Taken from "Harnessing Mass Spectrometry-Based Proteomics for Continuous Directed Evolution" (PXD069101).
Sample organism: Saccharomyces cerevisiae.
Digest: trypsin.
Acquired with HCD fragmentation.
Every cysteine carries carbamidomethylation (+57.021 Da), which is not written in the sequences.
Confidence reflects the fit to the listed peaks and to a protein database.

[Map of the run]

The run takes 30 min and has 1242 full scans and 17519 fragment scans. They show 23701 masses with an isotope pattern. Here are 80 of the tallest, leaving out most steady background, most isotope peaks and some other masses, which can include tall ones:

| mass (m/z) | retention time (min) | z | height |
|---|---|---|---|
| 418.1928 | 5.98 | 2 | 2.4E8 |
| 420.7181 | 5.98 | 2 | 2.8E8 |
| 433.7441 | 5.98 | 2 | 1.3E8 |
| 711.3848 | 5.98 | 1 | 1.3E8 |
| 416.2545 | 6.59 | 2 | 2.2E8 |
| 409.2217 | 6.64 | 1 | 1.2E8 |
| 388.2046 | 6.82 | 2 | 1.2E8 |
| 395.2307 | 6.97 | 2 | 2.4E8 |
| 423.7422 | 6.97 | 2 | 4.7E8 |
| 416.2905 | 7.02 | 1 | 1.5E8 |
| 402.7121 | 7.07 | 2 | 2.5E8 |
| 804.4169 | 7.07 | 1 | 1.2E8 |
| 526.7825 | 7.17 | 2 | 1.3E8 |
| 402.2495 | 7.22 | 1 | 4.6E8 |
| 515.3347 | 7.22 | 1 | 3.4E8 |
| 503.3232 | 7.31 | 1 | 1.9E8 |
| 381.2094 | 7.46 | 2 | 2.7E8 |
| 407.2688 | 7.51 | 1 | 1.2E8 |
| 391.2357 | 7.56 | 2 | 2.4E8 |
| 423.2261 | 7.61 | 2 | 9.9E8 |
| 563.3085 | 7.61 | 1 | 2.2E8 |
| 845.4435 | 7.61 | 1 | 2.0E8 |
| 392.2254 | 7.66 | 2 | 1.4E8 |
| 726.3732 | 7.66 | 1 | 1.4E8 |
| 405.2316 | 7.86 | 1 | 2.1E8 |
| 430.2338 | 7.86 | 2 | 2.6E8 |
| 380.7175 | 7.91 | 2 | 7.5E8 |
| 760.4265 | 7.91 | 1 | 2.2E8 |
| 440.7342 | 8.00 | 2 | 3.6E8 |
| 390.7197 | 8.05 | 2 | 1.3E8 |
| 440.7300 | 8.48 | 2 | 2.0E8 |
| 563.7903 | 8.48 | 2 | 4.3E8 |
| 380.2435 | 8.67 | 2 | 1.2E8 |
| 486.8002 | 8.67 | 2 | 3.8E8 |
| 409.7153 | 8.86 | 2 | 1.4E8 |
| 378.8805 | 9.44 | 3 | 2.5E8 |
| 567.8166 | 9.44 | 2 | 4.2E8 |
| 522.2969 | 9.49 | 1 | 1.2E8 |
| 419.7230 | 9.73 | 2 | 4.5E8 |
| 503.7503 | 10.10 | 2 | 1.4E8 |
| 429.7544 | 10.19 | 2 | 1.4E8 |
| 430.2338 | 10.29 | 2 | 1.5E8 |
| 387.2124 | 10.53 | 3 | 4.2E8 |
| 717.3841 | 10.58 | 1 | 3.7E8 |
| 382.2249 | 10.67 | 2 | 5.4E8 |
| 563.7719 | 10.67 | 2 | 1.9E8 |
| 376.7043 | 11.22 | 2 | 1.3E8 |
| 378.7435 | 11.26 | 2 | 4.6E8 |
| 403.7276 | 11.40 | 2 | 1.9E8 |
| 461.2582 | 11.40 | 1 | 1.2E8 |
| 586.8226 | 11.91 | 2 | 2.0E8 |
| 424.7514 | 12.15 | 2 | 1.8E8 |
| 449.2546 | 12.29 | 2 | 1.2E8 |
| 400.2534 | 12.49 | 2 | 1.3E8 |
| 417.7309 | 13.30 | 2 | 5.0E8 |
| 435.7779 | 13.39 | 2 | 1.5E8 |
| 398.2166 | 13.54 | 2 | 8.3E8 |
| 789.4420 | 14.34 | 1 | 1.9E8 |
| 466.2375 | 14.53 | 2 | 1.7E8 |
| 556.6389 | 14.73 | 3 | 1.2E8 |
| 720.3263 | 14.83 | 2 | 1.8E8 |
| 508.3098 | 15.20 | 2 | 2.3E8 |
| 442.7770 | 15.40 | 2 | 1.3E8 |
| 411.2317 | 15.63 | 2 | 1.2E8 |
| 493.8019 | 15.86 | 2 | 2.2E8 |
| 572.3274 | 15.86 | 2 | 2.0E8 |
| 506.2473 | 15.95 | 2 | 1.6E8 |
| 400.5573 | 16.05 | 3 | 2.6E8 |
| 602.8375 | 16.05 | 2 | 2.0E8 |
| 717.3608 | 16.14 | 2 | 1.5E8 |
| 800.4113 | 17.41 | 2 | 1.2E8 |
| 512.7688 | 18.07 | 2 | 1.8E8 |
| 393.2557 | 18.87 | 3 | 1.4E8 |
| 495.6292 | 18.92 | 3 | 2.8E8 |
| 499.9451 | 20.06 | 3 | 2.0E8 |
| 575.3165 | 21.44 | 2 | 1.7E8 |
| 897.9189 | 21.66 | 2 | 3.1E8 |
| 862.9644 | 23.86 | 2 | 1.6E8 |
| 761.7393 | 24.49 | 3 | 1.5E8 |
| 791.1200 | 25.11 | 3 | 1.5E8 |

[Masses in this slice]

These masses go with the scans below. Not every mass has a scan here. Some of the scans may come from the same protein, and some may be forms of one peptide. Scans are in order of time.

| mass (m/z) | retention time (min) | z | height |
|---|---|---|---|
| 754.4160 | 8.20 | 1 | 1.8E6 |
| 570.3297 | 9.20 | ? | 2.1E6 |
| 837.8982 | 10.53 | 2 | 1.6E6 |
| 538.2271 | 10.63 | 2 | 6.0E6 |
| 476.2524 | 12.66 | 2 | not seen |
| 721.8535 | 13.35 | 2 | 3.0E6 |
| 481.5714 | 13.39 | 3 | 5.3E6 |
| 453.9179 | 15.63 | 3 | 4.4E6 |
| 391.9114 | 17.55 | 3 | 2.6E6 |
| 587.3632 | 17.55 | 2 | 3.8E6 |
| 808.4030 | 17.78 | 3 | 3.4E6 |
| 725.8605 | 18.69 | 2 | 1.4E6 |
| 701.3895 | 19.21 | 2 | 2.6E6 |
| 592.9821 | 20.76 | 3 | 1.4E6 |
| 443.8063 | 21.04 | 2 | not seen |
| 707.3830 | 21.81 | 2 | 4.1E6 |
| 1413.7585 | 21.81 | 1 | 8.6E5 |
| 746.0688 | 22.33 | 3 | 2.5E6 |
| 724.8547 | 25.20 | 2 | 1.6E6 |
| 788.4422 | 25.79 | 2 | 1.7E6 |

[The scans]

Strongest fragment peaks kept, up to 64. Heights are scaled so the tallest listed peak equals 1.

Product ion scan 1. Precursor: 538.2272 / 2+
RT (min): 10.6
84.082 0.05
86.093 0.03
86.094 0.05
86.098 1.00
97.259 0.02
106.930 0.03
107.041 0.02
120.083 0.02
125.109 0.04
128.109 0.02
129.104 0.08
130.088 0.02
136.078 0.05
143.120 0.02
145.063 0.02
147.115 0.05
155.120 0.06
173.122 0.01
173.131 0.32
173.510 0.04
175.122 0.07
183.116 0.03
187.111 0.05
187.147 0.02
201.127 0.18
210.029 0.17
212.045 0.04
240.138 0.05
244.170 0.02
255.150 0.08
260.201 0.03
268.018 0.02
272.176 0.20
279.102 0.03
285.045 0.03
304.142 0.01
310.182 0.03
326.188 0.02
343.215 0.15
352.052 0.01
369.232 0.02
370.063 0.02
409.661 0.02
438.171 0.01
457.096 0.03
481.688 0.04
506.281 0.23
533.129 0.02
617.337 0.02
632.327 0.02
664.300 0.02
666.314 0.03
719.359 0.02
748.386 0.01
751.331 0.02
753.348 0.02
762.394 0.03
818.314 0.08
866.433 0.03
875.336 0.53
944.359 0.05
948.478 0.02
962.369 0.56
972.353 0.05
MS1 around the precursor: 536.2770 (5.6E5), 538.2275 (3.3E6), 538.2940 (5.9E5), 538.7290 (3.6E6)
What each peak is: nothing assigned
Candidates: not identified

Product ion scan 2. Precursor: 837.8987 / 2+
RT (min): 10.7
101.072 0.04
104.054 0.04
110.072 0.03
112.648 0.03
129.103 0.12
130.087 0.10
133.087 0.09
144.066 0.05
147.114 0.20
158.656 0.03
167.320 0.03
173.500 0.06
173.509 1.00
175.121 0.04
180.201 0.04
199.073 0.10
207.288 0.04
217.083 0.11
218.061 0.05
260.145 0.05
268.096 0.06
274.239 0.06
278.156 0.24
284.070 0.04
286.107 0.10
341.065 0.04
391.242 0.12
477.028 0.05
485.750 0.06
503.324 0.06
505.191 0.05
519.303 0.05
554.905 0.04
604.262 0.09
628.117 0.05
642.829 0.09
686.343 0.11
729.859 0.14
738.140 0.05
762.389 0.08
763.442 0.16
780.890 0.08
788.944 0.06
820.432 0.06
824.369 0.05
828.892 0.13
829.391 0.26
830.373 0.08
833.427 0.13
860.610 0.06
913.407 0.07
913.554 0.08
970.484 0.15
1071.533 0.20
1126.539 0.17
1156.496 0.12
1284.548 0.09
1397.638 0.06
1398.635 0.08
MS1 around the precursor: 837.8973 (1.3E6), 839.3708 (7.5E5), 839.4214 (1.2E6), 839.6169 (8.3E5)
What each peak is: y1 (147.11); y2 (278.16); y3 (391.24); y4 (519.30); y6 (762.39); y7 (833.43); y8 (970.48); y8^2 (485.75); y9 (1071.53); y12^2 (642.83); y13^2 (686.34); y14^2 (729.86); b2 (217.08); b6 (505.19); b7 (604.26); b10 (913.41); b12 (1156.50); b13 (1284.55); b14 (1397.64); y1-H2O (129.10); y1-NH3 (130.09); y2-H2O (260.15); b2-H2O (199.07); b3-H2O (286.11); p-H2O^2 (828.89); p-NH3^2 (829.39); Imm-Q (101.07); Imm-M (104.05); Imm-H (110.07); b14 iso1 (1398.64)
Candidates:
1) DTSSGGVTHANEQLMK 99%
Protein: Sulfite reductase [NADPH] subunit beta (MET5, P47169)

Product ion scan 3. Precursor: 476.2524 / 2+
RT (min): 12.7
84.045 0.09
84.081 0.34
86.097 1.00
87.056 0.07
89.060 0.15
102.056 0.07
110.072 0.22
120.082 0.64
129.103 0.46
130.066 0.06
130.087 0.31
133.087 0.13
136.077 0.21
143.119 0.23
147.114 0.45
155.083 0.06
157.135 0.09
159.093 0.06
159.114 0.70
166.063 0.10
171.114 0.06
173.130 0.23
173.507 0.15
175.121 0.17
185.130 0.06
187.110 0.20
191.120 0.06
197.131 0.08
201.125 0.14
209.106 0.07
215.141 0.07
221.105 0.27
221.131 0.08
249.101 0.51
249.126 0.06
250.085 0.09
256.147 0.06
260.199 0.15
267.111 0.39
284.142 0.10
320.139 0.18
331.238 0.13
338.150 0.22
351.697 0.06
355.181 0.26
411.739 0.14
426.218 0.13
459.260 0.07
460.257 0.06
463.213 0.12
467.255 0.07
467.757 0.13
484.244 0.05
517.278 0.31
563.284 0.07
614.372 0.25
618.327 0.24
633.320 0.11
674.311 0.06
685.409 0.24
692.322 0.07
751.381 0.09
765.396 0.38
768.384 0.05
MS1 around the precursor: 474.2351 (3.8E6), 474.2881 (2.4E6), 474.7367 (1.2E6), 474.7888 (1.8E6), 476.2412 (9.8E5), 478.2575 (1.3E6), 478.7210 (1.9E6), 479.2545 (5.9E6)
What each peak is: y1 (175.12); y4 (517.28); y6 (751.38); b2 (201.13); a2 (173.13); Imm-L/I (86.10); Imm-N (87.06); Imm-Y (136.08)
Candidates:
1) SIAYNLDR 75%
Protein: Vacuolar import and degradation protein 22 (VID22, Q05934), if the peptide is right

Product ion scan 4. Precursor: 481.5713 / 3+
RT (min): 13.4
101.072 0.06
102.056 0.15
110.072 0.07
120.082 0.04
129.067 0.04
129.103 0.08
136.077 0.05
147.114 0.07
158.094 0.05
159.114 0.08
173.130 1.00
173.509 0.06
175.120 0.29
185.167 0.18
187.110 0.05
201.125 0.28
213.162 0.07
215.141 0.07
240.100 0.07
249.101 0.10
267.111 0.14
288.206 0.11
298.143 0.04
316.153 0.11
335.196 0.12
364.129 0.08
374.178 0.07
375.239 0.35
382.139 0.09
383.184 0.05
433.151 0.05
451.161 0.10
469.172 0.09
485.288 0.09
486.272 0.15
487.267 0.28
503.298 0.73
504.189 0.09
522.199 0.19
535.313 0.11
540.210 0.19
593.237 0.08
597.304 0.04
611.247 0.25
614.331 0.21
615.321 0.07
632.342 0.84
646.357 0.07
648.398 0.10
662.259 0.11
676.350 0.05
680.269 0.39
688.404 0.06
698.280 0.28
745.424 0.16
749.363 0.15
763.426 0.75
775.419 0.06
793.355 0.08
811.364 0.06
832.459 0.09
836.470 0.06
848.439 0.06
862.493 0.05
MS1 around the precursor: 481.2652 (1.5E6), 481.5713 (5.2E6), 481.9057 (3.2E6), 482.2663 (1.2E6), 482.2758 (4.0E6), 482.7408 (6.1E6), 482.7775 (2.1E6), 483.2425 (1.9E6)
What each peak is: y1 (175.12); y2 (288.21); y3 (375.24); y4 (503.30); y5 (632.34); y6 (745.42); y7 (832.46); b2 (267.11); b3 (382.14); b4 (469.17); b5 (540.21); b6 (611.25); b7 (698.28); b8 (811.36); y1-NH3 (158.09); y4-H2O (485.29); y4-NH3 (486.27); y5-H2O (614.33); y5-NH3 (615.32); b2-H2O (249.10); b3-H2O (364.13); b4-H2O (451.16); b5-H2O (522.20); b6-H2O (593.24); b7-H2O (680.27); b8-H2O (793.36); a1 (102.06); internal-SL-CO (173.13); internal-SL (201.13); Imm-Q (101.07); Imm-H (110.07)
Candidates:
1) EHDSAASLEQSLR 99%
Protein: V-type proton ATPase subunit C (VMA5, P31412)

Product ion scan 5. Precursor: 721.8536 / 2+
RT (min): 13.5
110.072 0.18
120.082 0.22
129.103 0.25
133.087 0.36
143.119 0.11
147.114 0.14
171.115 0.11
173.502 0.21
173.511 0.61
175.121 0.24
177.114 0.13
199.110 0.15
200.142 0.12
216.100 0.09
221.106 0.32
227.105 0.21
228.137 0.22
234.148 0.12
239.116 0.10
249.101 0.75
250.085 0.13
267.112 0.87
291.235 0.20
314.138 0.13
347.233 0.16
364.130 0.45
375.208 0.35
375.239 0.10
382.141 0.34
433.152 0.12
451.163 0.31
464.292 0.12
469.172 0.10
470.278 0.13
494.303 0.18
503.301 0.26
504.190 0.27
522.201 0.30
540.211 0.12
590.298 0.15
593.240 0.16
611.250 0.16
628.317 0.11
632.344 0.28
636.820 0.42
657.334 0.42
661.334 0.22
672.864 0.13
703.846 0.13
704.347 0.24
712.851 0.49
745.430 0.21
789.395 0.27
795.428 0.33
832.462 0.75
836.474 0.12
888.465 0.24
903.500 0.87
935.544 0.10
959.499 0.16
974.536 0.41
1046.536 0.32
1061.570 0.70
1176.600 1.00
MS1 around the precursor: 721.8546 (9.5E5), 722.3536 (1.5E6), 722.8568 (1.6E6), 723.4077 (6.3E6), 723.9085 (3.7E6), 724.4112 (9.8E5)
The same neutral mass as scan 4, at another charge and at about the same time. Shared peaks include scan 4's b5, b6, y1, y3, y4, y5, y6 and y7.
What each peak is: y1 (175.12); y3 (375.24); y4 (503.30); y5 (632.34); y6 (745.43); y7 (832.46); y8 (903.50); y9 (974.54); y10 (1061.57); y11 (1176.60); y12^2 (657.33); b2 (267.11); b3 (382.14); b4 (469.17); b5 (540.21); b6 (611.25); b2-H2O (249.10); b3-H2O (364.13); b4-H2O (451.16); b5-H2O (522.20); b6-H2O (593.24); a2 (239.12); p-H2O^2 (712.85); internal-QS (216.10); Imm-H (110.07)
Candidates:
1) EHDSAASLEQSLR 99%
Protein: V-type proton ATPase subunit C (VMA5, P31412)

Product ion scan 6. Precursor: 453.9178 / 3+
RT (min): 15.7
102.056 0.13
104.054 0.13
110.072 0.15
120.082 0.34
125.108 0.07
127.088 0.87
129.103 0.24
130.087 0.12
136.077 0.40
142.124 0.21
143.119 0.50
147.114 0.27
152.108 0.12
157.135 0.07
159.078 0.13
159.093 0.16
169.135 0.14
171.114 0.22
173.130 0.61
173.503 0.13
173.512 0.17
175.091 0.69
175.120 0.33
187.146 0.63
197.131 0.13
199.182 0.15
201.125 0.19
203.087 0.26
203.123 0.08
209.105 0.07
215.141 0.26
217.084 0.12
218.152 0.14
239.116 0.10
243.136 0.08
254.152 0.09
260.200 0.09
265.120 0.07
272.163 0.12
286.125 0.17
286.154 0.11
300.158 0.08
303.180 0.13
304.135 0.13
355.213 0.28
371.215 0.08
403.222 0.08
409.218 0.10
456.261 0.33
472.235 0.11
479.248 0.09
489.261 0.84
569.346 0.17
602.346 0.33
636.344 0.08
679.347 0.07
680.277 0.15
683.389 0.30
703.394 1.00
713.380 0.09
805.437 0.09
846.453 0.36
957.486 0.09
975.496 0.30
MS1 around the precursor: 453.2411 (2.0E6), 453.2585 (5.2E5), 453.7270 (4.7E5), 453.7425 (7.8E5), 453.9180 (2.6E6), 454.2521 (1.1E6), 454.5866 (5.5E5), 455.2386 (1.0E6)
What each peak is: y1 (147.11); y2 (218.15); y3 (355.21); y4 (456.26); y5 (569.35); y6 (683.39); y7 (846.45); y8 (975.50); b2 (215.14); b3 (272.16); y1-H2O (129.10); y1-NH3 (130.09); y2-NH3 (201.13); y8-H2O (957.49); y8-H2O^2 (479.25); b2-H2O (197.13); b3-H2O (254.15); a2 (187.15); internal-GLE (300.16); Imm-E (102.06); Imm-H (110.07); Imm-Y (136.08)
Candidates:
1) LTGLEYNLTHAK 99%
Protein: Protein SCP160 (SCP160, P06105)

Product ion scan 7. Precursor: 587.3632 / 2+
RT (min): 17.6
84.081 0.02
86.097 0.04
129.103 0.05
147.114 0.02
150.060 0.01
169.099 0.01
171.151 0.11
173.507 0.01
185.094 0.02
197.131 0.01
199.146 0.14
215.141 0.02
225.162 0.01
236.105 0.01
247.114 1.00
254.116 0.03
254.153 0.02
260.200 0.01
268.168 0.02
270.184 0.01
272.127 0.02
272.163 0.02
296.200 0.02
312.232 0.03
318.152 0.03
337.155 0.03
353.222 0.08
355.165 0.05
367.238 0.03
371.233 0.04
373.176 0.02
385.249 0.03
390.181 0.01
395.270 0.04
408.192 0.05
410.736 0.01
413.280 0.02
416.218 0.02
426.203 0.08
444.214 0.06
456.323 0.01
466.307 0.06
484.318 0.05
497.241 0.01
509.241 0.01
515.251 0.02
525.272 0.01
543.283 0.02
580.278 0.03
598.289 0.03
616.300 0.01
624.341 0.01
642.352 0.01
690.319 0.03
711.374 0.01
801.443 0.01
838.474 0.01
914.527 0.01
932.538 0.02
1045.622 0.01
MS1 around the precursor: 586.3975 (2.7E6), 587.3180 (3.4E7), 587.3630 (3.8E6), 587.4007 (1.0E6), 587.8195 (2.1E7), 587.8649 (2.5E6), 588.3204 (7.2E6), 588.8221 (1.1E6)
What each peak is: y1 (147.11); y2 (260.20); y8 (932.54); y9 (1045.62); b3 (371.23); b4 (484.32); b7 (801.44); b8 (914.53); y1-H2O (129.10); b2-NH3 (225.16); b3-H2O (353.22); b4-H2O (466.31); a4 (456.32); Imm-K-NH3 (84.08); Imm-L/I (86.10)
Candidates:
1) KLEITTDLIK 90%
Protein: Dethiobiotin synthetase (BIO4, P53630)

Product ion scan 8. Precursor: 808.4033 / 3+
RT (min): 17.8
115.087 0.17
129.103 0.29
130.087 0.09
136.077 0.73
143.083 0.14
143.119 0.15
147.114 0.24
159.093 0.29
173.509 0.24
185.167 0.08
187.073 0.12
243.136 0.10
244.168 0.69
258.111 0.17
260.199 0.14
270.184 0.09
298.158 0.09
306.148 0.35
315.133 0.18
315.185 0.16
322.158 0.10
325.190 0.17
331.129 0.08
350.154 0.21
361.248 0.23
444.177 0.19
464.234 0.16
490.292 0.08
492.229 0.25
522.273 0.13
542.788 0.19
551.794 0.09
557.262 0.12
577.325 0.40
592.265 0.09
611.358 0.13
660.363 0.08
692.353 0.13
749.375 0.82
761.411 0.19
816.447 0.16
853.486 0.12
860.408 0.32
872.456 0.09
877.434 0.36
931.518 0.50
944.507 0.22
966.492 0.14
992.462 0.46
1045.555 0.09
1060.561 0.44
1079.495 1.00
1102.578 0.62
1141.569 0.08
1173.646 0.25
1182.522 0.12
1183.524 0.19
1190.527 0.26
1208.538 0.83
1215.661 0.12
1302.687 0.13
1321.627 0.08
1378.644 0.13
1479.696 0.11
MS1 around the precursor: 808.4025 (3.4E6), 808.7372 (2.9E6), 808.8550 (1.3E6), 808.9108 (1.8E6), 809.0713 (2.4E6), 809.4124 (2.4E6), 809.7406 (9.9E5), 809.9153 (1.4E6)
What each peak is: y1 (147.11); y2 (260.20); y3 (361.25); y4 (490.29); y5 (577.33); y6 (692.35); y7 (749.38); y8 (877.43); y9 (992.46); y10 (1079.50); y11 (1208.54); y12 (1321.63); y13 (1378.64); y14 (1479.70); y18^2 (966.49); b2 (143.08); b3 (306.15); b4 (492.23); b7 (816.45); b8 (944.51); b9 (1045.56); b10 (1102.58); b10^2 (551.79); b11 (1215.66); y1-H2O (129.10); y1-NH3 (130.09); y8-NH3 (860.41); y11-H2O (1190.53); b10-H2O^2 (542.79); a2 (115.09); a4 (464.23); internal-IE (243.14); internal-WK (315.19); internal-YW-CO (322.16); internal-PVQ (325.19); internal-SDQ (331.13); internal-YW (350.15); Imm-Y (136.08); Imm-W (159.09)
Candidates:
1) AAYWKPVQTGIESDQGDSETLK 99%
Protein: Dethiobiotin synthetase (BIO4, P53630)

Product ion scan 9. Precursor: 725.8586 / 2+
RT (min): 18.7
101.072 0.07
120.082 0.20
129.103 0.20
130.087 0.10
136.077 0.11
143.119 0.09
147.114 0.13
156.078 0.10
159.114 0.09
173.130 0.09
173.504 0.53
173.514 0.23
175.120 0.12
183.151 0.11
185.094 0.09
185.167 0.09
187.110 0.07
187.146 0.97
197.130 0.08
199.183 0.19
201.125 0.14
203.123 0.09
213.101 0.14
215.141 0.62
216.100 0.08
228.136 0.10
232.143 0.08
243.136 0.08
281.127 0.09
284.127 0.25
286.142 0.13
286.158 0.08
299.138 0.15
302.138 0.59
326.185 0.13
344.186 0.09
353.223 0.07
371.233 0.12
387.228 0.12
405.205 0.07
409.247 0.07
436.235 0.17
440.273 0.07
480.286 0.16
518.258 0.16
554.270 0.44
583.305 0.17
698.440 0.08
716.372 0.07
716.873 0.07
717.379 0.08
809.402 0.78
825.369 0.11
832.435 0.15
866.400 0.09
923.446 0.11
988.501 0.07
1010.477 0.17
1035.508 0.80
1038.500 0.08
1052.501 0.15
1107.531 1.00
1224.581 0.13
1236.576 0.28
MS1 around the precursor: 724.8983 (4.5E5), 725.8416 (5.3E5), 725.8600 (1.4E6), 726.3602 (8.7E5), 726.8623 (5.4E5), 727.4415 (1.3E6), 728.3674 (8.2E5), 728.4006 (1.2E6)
What each peak is: y1 (175.12); y2 (232.14); y4 (436.24); y5 (583.31); y7 (809.40); y7^2 (405.21); y8 (923.45); y9 (1010.48); y10 (1107.53); y10^2 (554.27); y11 (1236.58); b2 (215.14); b3 (344.19); b2-H2O (197.13); a2 (187.15); internal-PS (185.09); internal-IE (243.14); internal-PSN-H2O (281.13); internal-PSN (299.14); Imm-F (120.08)
Candidates:
1) TIEPSNPEFGFGR 99%
Protein: Sulfite reductase [NADPH] subunit beta (MET5, P47169)

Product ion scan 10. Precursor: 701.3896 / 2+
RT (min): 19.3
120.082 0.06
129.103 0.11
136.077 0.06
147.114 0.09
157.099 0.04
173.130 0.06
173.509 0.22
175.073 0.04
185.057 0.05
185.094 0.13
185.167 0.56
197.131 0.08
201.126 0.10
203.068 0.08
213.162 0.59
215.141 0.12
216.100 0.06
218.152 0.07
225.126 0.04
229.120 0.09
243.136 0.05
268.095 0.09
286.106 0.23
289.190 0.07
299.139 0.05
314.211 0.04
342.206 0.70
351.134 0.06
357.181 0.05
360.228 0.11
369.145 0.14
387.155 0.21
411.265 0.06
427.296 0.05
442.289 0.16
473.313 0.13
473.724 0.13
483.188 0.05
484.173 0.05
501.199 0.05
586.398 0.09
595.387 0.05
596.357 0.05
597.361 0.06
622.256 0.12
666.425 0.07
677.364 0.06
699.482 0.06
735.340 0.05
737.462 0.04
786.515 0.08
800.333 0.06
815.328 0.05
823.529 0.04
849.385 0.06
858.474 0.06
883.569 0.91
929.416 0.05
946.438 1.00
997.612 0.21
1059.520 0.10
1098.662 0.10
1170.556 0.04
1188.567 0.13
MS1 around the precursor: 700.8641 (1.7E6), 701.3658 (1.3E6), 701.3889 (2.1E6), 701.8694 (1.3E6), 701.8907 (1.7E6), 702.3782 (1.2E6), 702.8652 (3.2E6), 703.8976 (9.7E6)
What each peak is: y1 (147.11); y2 (218.15); y3 (289.19); y4 (360.23); y5 (473.31); y6 (586.40); y7 (699.48); y8 (786.52); y9 (883.57); y9^2 (442.29); y10 (997.61); y11 (1098.66); b2 (203.07); y1-H2O (129.10); y2-NH3 (201.13); b2-H2O (185.06); b3-H2O (286.11); b4-H2O (387.16); b5-H2O (501.20); a2 (175.07); internal-NPS (299.14); internal-SLI (314.21); internal-PSLI (411.27); internal-SLIL (427.30); internal-PSLILA (595.39)
Candidates:
1) DSTTNPSLILAAAK 99%
Protein: Transaldolase (TAL1, P15019)

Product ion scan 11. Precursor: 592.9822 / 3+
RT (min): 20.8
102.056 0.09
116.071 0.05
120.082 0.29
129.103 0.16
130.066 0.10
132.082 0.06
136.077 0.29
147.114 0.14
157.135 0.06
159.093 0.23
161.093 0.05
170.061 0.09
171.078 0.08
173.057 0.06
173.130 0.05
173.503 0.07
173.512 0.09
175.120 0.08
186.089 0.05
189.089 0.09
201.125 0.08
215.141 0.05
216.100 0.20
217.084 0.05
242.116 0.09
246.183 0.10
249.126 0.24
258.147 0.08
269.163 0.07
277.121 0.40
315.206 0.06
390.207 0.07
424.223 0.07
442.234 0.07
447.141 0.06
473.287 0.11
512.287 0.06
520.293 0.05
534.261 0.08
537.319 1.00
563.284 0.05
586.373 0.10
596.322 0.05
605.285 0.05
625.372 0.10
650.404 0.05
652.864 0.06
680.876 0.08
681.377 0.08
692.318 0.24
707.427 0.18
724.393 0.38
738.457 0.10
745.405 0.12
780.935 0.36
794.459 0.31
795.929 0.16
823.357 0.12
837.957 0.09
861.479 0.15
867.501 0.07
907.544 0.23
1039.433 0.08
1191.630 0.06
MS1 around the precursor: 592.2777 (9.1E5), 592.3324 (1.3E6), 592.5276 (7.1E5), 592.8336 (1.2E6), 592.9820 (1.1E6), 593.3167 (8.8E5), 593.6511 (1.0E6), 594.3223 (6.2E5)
What each peak is: y1 (147.11); y7 (861.48); y10 (1191.63); y10^2 (596.32); y11^2 (652.86); y13^2 (745.41); y14^2 (795.93); y1-H2O (129.10); y2-H2O (258.15); Imm-E (102.06); Imm-F (120.08); Imm-W (159.09)
Candidates:
1) WTGQLSDKPDIFLEK 90%
Protein: Vacuolar transporter chaperone complex subunit 2 (VTC2, P43585)

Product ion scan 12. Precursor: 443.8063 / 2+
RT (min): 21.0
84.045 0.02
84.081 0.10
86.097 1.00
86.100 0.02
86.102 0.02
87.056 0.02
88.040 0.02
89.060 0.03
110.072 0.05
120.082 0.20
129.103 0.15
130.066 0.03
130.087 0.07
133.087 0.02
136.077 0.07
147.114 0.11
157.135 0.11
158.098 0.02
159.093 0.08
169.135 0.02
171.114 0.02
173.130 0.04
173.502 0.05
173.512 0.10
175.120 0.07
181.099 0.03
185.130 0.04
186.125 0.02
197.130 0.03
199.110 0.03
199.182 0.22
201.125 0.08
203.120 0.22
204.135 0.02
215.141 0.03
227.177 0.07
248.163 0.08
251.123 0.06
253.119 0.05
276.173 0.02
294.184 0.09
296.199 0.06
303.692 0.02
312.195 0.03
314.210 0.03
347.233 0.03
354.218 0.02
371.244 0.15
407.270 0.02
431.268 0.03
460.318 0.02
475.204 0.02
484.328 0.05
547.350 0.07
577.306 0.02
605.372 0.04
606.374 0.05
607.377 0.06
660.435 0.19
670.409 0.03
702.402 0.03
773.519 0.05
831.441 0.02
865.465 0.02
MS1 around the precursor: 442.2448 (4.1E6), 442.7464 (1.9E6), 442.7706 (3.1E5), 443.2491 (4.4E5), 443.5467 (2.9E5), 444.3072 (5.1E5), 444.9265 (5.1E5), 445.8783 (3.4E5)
What each peak is: y1 (147.11); y2 (248.16); y3 (347.23); y4 (460.32); y5 (547.35); y6 (660.44); y7 (773.52); b2 (227.18); y1-H2O (129.10); y1-NH3 (130.09); a2 (199.18); internal-LS-CO (173.13); internal-LS (201.13); internal-LLS-H2O (296.20); internal-LLS (314.21); Imm-K-NH3 (84.08); Imm-L/I (86.10)
Candidates:
1) LLLSLVTK 99%
Protein: Uncharacterized protein YMR196W (YMR196W, Q04336)

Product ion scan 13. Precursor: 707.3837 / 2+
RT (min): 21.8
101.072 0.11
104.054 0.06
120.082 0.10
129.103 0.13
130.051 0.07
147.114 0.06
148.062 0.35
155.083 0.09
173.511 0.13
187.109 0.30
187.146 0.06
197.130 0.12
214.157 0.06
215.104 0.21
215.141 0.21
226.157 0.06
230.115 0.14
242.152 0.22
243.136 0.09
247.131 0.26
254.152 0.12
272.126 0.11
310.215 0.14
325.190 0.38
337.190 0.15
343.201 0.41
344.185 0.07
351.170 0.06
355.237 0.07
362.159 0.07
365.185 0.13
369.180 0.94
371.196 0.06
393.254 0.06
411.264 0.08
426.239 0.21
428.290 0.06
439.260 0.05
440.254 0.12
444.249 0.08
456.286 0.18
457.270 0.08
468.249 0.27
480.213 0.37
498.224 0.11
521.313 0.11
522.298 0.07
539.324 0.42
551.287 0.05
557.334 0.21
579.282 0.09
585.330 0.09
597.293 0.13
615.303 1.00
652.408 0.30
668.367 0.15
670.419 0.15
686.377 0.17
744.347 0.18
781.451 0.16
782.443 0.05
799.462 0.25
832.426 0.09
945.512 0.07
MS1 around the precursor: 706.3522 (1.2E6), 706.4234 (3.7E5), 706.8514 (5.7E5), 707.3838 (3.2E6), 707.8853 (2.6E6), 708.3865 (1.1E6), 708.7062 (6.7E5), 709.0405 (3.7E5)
What each peak is: y1 (148.06); y2 (247.13); y3 (362.16); y6 (615.30); y7 (744.35); b2 (215.14); b3 (343.20); b4 (456.29); b5 (557.33); b6 (670.42); b7 (799.46); y1-H2O (130.05); y6-H2O (597.29); b2-H2O (197.13); b3-H2O (325.19); b4-NH3 (439.26); b5-H2O (539.32); b6-H2O (652.41); b7-H2O (781.45); b7-NH3 (782.44); a2 (187.15); a4 (428.29); internal-PG (155.08); internal-VD-CO (187.11); internal-QI-CO (214.16); internal-VD (215.10); internal-TQ (230.12); internal-QI (242.15); internal-IE (243.14); internal-PGV (254.15); internal-GVD (272.13); internal-TIE (344.19); internal-PGVD (369.18); internal-GVDV (371.20); internal-TQIT (444.25); internal-ITIE (457.27); internal-PGVDV (468.25); Imm-Q (101.07)
Candidates:
1) ITQITIEPGVDVE 99%
Protein: Small ribosomal subunit protein uS10 (RPS20, P38701)

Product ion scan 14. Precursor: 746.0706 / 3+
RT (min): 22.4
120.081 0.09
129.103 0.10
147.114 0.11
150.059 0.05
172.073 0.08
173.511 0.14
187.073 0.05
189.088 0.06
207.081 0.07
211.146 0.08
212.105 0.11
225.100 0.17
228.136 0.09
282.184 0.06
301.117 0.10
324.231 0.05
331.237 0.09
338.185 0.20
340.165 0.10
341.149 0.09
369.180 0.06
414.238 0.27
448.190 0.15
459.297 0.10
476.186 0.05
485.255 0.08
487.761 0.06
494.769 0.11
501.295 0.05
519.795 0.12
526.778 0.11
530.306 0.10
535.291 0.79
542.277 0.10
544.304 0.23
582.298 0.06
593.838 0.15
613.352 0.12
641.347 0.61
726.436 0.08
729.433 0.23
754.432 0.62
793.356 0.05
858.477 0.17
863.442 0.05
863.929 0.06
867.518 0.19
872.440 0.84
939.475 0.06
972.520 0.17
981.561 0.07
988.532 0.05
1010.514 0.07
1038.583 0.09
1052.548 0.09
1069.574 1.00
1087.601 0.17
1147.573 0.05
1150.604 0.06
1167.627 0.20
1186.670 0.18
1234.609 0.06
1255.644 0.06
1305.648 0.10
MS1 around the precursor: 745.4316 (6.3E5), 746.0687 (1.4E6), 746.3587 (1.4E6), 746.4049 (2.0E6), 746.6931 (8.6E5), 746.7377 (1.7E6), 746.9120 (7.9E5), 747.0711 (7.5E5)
What each peak is: y1 (147.11); y3 (331.24); y4 (459.30); y7 (729.43); y8 (858.48); y9 (972.52); y10 (1069.57); y10^2 (535.29); y12 (1255.64); b2 (225.10); b3 (338.19); b4 (485.26); b5 (542.28); b6 (641.35); b7 (754.43); b8 (867.52); b9 (981.56); b10 (1038.58); b10^2 (519.80); b11 (1167.63); y1-H2O (129.10); y10-NH3 (1052.55); y10-NH3^2 (526.78); b11-NH3 (1150.60); a6 (613.35); a7 (726.44); internal-NG (172.07); internal-GE (187.07); internal-PN (212.11); internal-LN (228.14); internal-NGE (301.12); internal-EPN (341.15); Imm-F (120.08)
Candidates:
1) SHLFGVILNGEPNEGNVQALK 99%
Protein: Dethiobiotin synthetase (BIO4, P53630)

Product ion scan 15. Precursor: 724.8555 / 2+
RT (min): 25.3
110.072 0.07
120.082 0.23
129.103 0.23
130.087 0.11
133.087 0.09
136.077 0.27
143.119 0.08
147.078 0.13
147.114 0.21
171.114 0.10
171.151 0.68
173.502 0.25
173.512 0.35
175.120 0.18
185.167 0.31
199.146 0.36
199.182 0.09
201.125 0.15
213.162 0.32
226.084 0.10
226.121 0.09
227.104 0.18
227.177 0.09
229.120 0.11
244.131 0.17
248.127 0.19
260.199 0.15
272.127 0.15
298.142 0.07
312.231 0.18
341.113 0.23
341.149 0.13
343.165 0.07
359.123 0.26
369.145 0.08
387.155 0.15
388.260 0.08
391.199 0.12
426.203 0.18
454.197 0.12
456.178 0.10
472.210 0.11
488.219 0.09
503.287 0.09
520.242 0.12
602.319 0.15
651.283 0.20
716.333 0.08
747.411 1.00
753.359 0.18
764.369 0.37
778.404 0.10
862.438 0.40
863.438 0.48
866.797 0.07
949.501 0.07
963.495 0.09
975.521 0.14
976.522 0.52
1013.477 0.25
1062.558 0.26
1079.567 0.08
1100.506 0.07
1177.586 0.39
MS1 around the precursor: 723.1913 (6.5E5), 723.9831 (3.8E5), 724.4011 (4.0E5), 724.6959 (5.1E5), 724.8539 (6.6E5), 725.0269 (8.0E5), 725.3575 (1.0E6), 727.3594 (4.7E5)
What each peak is: y1 (147.11); y2 (260.20); y3 (388.26); y4 (503.29); y6 (747.41); y7 (862.44); y8 (975.52); y9 (1062.56); y10 (1177.59); b3 (272.13); b4 (387.16); y1-H2O (129.10); y1-NH3 (130.09); b4-H2O (369.15); b5-H2O (456.18); a3 (244.13); internal-PFDQ (488.22); Imm-F (120.08)
Candidates:
1) N[Deamidated]GVDSLDPFDQIK 98%
Protein: Vacuolar protein sorting-associated protein 1 (VPS1, P21576)

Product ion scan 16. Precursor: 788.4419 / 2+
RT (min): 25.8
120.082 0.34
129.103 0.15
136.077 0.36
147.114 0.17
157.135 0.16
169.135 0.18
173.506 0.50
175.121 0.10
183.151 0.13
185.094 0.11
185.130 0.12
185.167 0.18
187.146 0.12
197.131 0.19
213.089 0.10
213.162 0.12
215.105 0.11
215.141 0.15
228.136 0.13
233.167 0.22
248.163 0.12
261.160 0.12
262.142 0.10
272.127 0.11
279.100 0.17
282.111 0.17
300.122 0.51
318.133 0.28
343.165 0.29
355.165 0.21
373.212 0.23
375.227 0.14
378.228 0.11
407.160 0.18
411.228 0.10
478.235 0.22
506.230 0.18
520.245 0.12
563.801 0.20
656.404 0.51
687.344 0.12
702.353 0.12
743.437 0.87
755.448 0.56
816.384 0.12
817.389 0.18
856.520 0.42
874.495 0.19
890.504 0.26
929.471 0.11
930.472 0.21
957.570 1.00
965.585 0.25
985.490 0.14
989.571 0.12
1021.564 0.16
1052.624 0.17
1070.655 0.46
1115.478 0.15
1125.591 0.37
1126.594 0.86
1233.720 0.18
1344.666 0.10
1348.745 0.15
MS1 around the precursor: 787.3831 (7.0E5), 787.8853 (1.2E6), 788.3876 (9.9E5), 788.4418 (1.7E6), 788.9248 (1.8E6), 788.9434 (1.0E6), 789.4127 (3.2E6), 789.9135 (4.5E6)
What each peak is: y1 (147.11); y2 (262.14); y3 (375.23); y6 (656.40); y7 (743.44); y8 (856.52); y9 (957.57); y10 (1070.66); y11 (1233.72); y12 (1348.75); b3 (228.14); b4 (343.17); b5 (506.23); y1-H2O (129.10); b7-H2O (702.35); a5 (478.24); internal-GVD (272.13); Imm-Y (136.08)
Candidates:
1) AGVDYLTISPALLDK 99%
Protein: Transaldolase (TAL1, P15019)

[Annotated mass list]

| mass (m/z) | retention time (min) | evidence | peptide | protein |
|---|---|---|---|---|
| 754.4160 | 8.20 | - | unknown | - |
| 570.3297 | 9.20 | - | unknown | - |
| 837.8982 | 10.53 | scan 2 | DTSSGGVTHANEQLMK | MET5 |
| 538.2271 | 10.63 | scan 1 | unknown | - |
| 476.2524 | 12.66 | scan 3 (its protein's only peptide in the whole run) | SIAYNLDR (uncertain) | VID22, if the peptide is right (rests on one peptide) |
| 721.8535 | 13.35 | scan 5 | EHDSAASLEQSLR | VMA5 |
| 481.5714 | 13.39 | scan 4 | EHDSAASLEQSLR | VMA5 |
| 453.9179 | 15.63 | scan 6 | LTGLEYNLTHAK | SCP160 |
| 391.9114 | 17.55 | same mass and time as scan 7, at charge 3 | KLEITTDLIK | BIO4 |
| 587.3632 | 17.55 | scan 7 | KLEITTDLIK | BIO4 |
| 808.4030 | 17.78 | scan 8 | AAYWKPVQTGIESDQGDSETLK | BIO4 |
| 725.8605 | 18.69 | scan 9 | TIEPSNPEFGFGR | MET5 |
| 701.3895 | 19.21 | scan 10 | DSTTNPSLILAAAK | TAL1 |
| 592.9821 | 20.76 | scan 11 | WTGQLSDKPDIFLEK | VTC2 |
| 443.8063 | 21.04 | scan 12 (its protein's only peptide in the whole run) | LLLSLVTK | YMR196W (rests on one peptide) |
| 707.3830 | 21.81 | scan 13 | ITQITIEPGVDVE | RPS20 |
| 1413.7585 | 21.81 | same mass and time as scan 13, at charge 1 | ITQITIEPGVDVE | RPS20 |
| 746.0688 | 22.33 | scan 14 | SHLFGVILNGEPNEGNVQALK | BIO4 |
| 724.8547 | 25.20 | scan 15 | N[Deamidated]GVDSLDPFDQIK | VPS1 |
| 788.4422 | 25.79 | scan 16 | AGVDYLTISPALLDK | TAL1 |

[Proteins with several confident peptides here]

- Scans 2 and 9: 2 peptides of Sulfite reductase [NADPH] subunit beta (MET5, P47169). These scans cover residues 372-384 and 870-885 of its 1442 residues.
- Scans 7, 8 and 14: 3 peptides of Dethiobiotin synthetase (BIO4, P53630). These scans cover residues 38-59, 129-138 and 178-198 of its 237 residues.
- Scans 10 and 16: 2 peptides of Transaldolase (TAL1, P15019). These scans cover residues 43-56 and 249-263 of its 335 residues.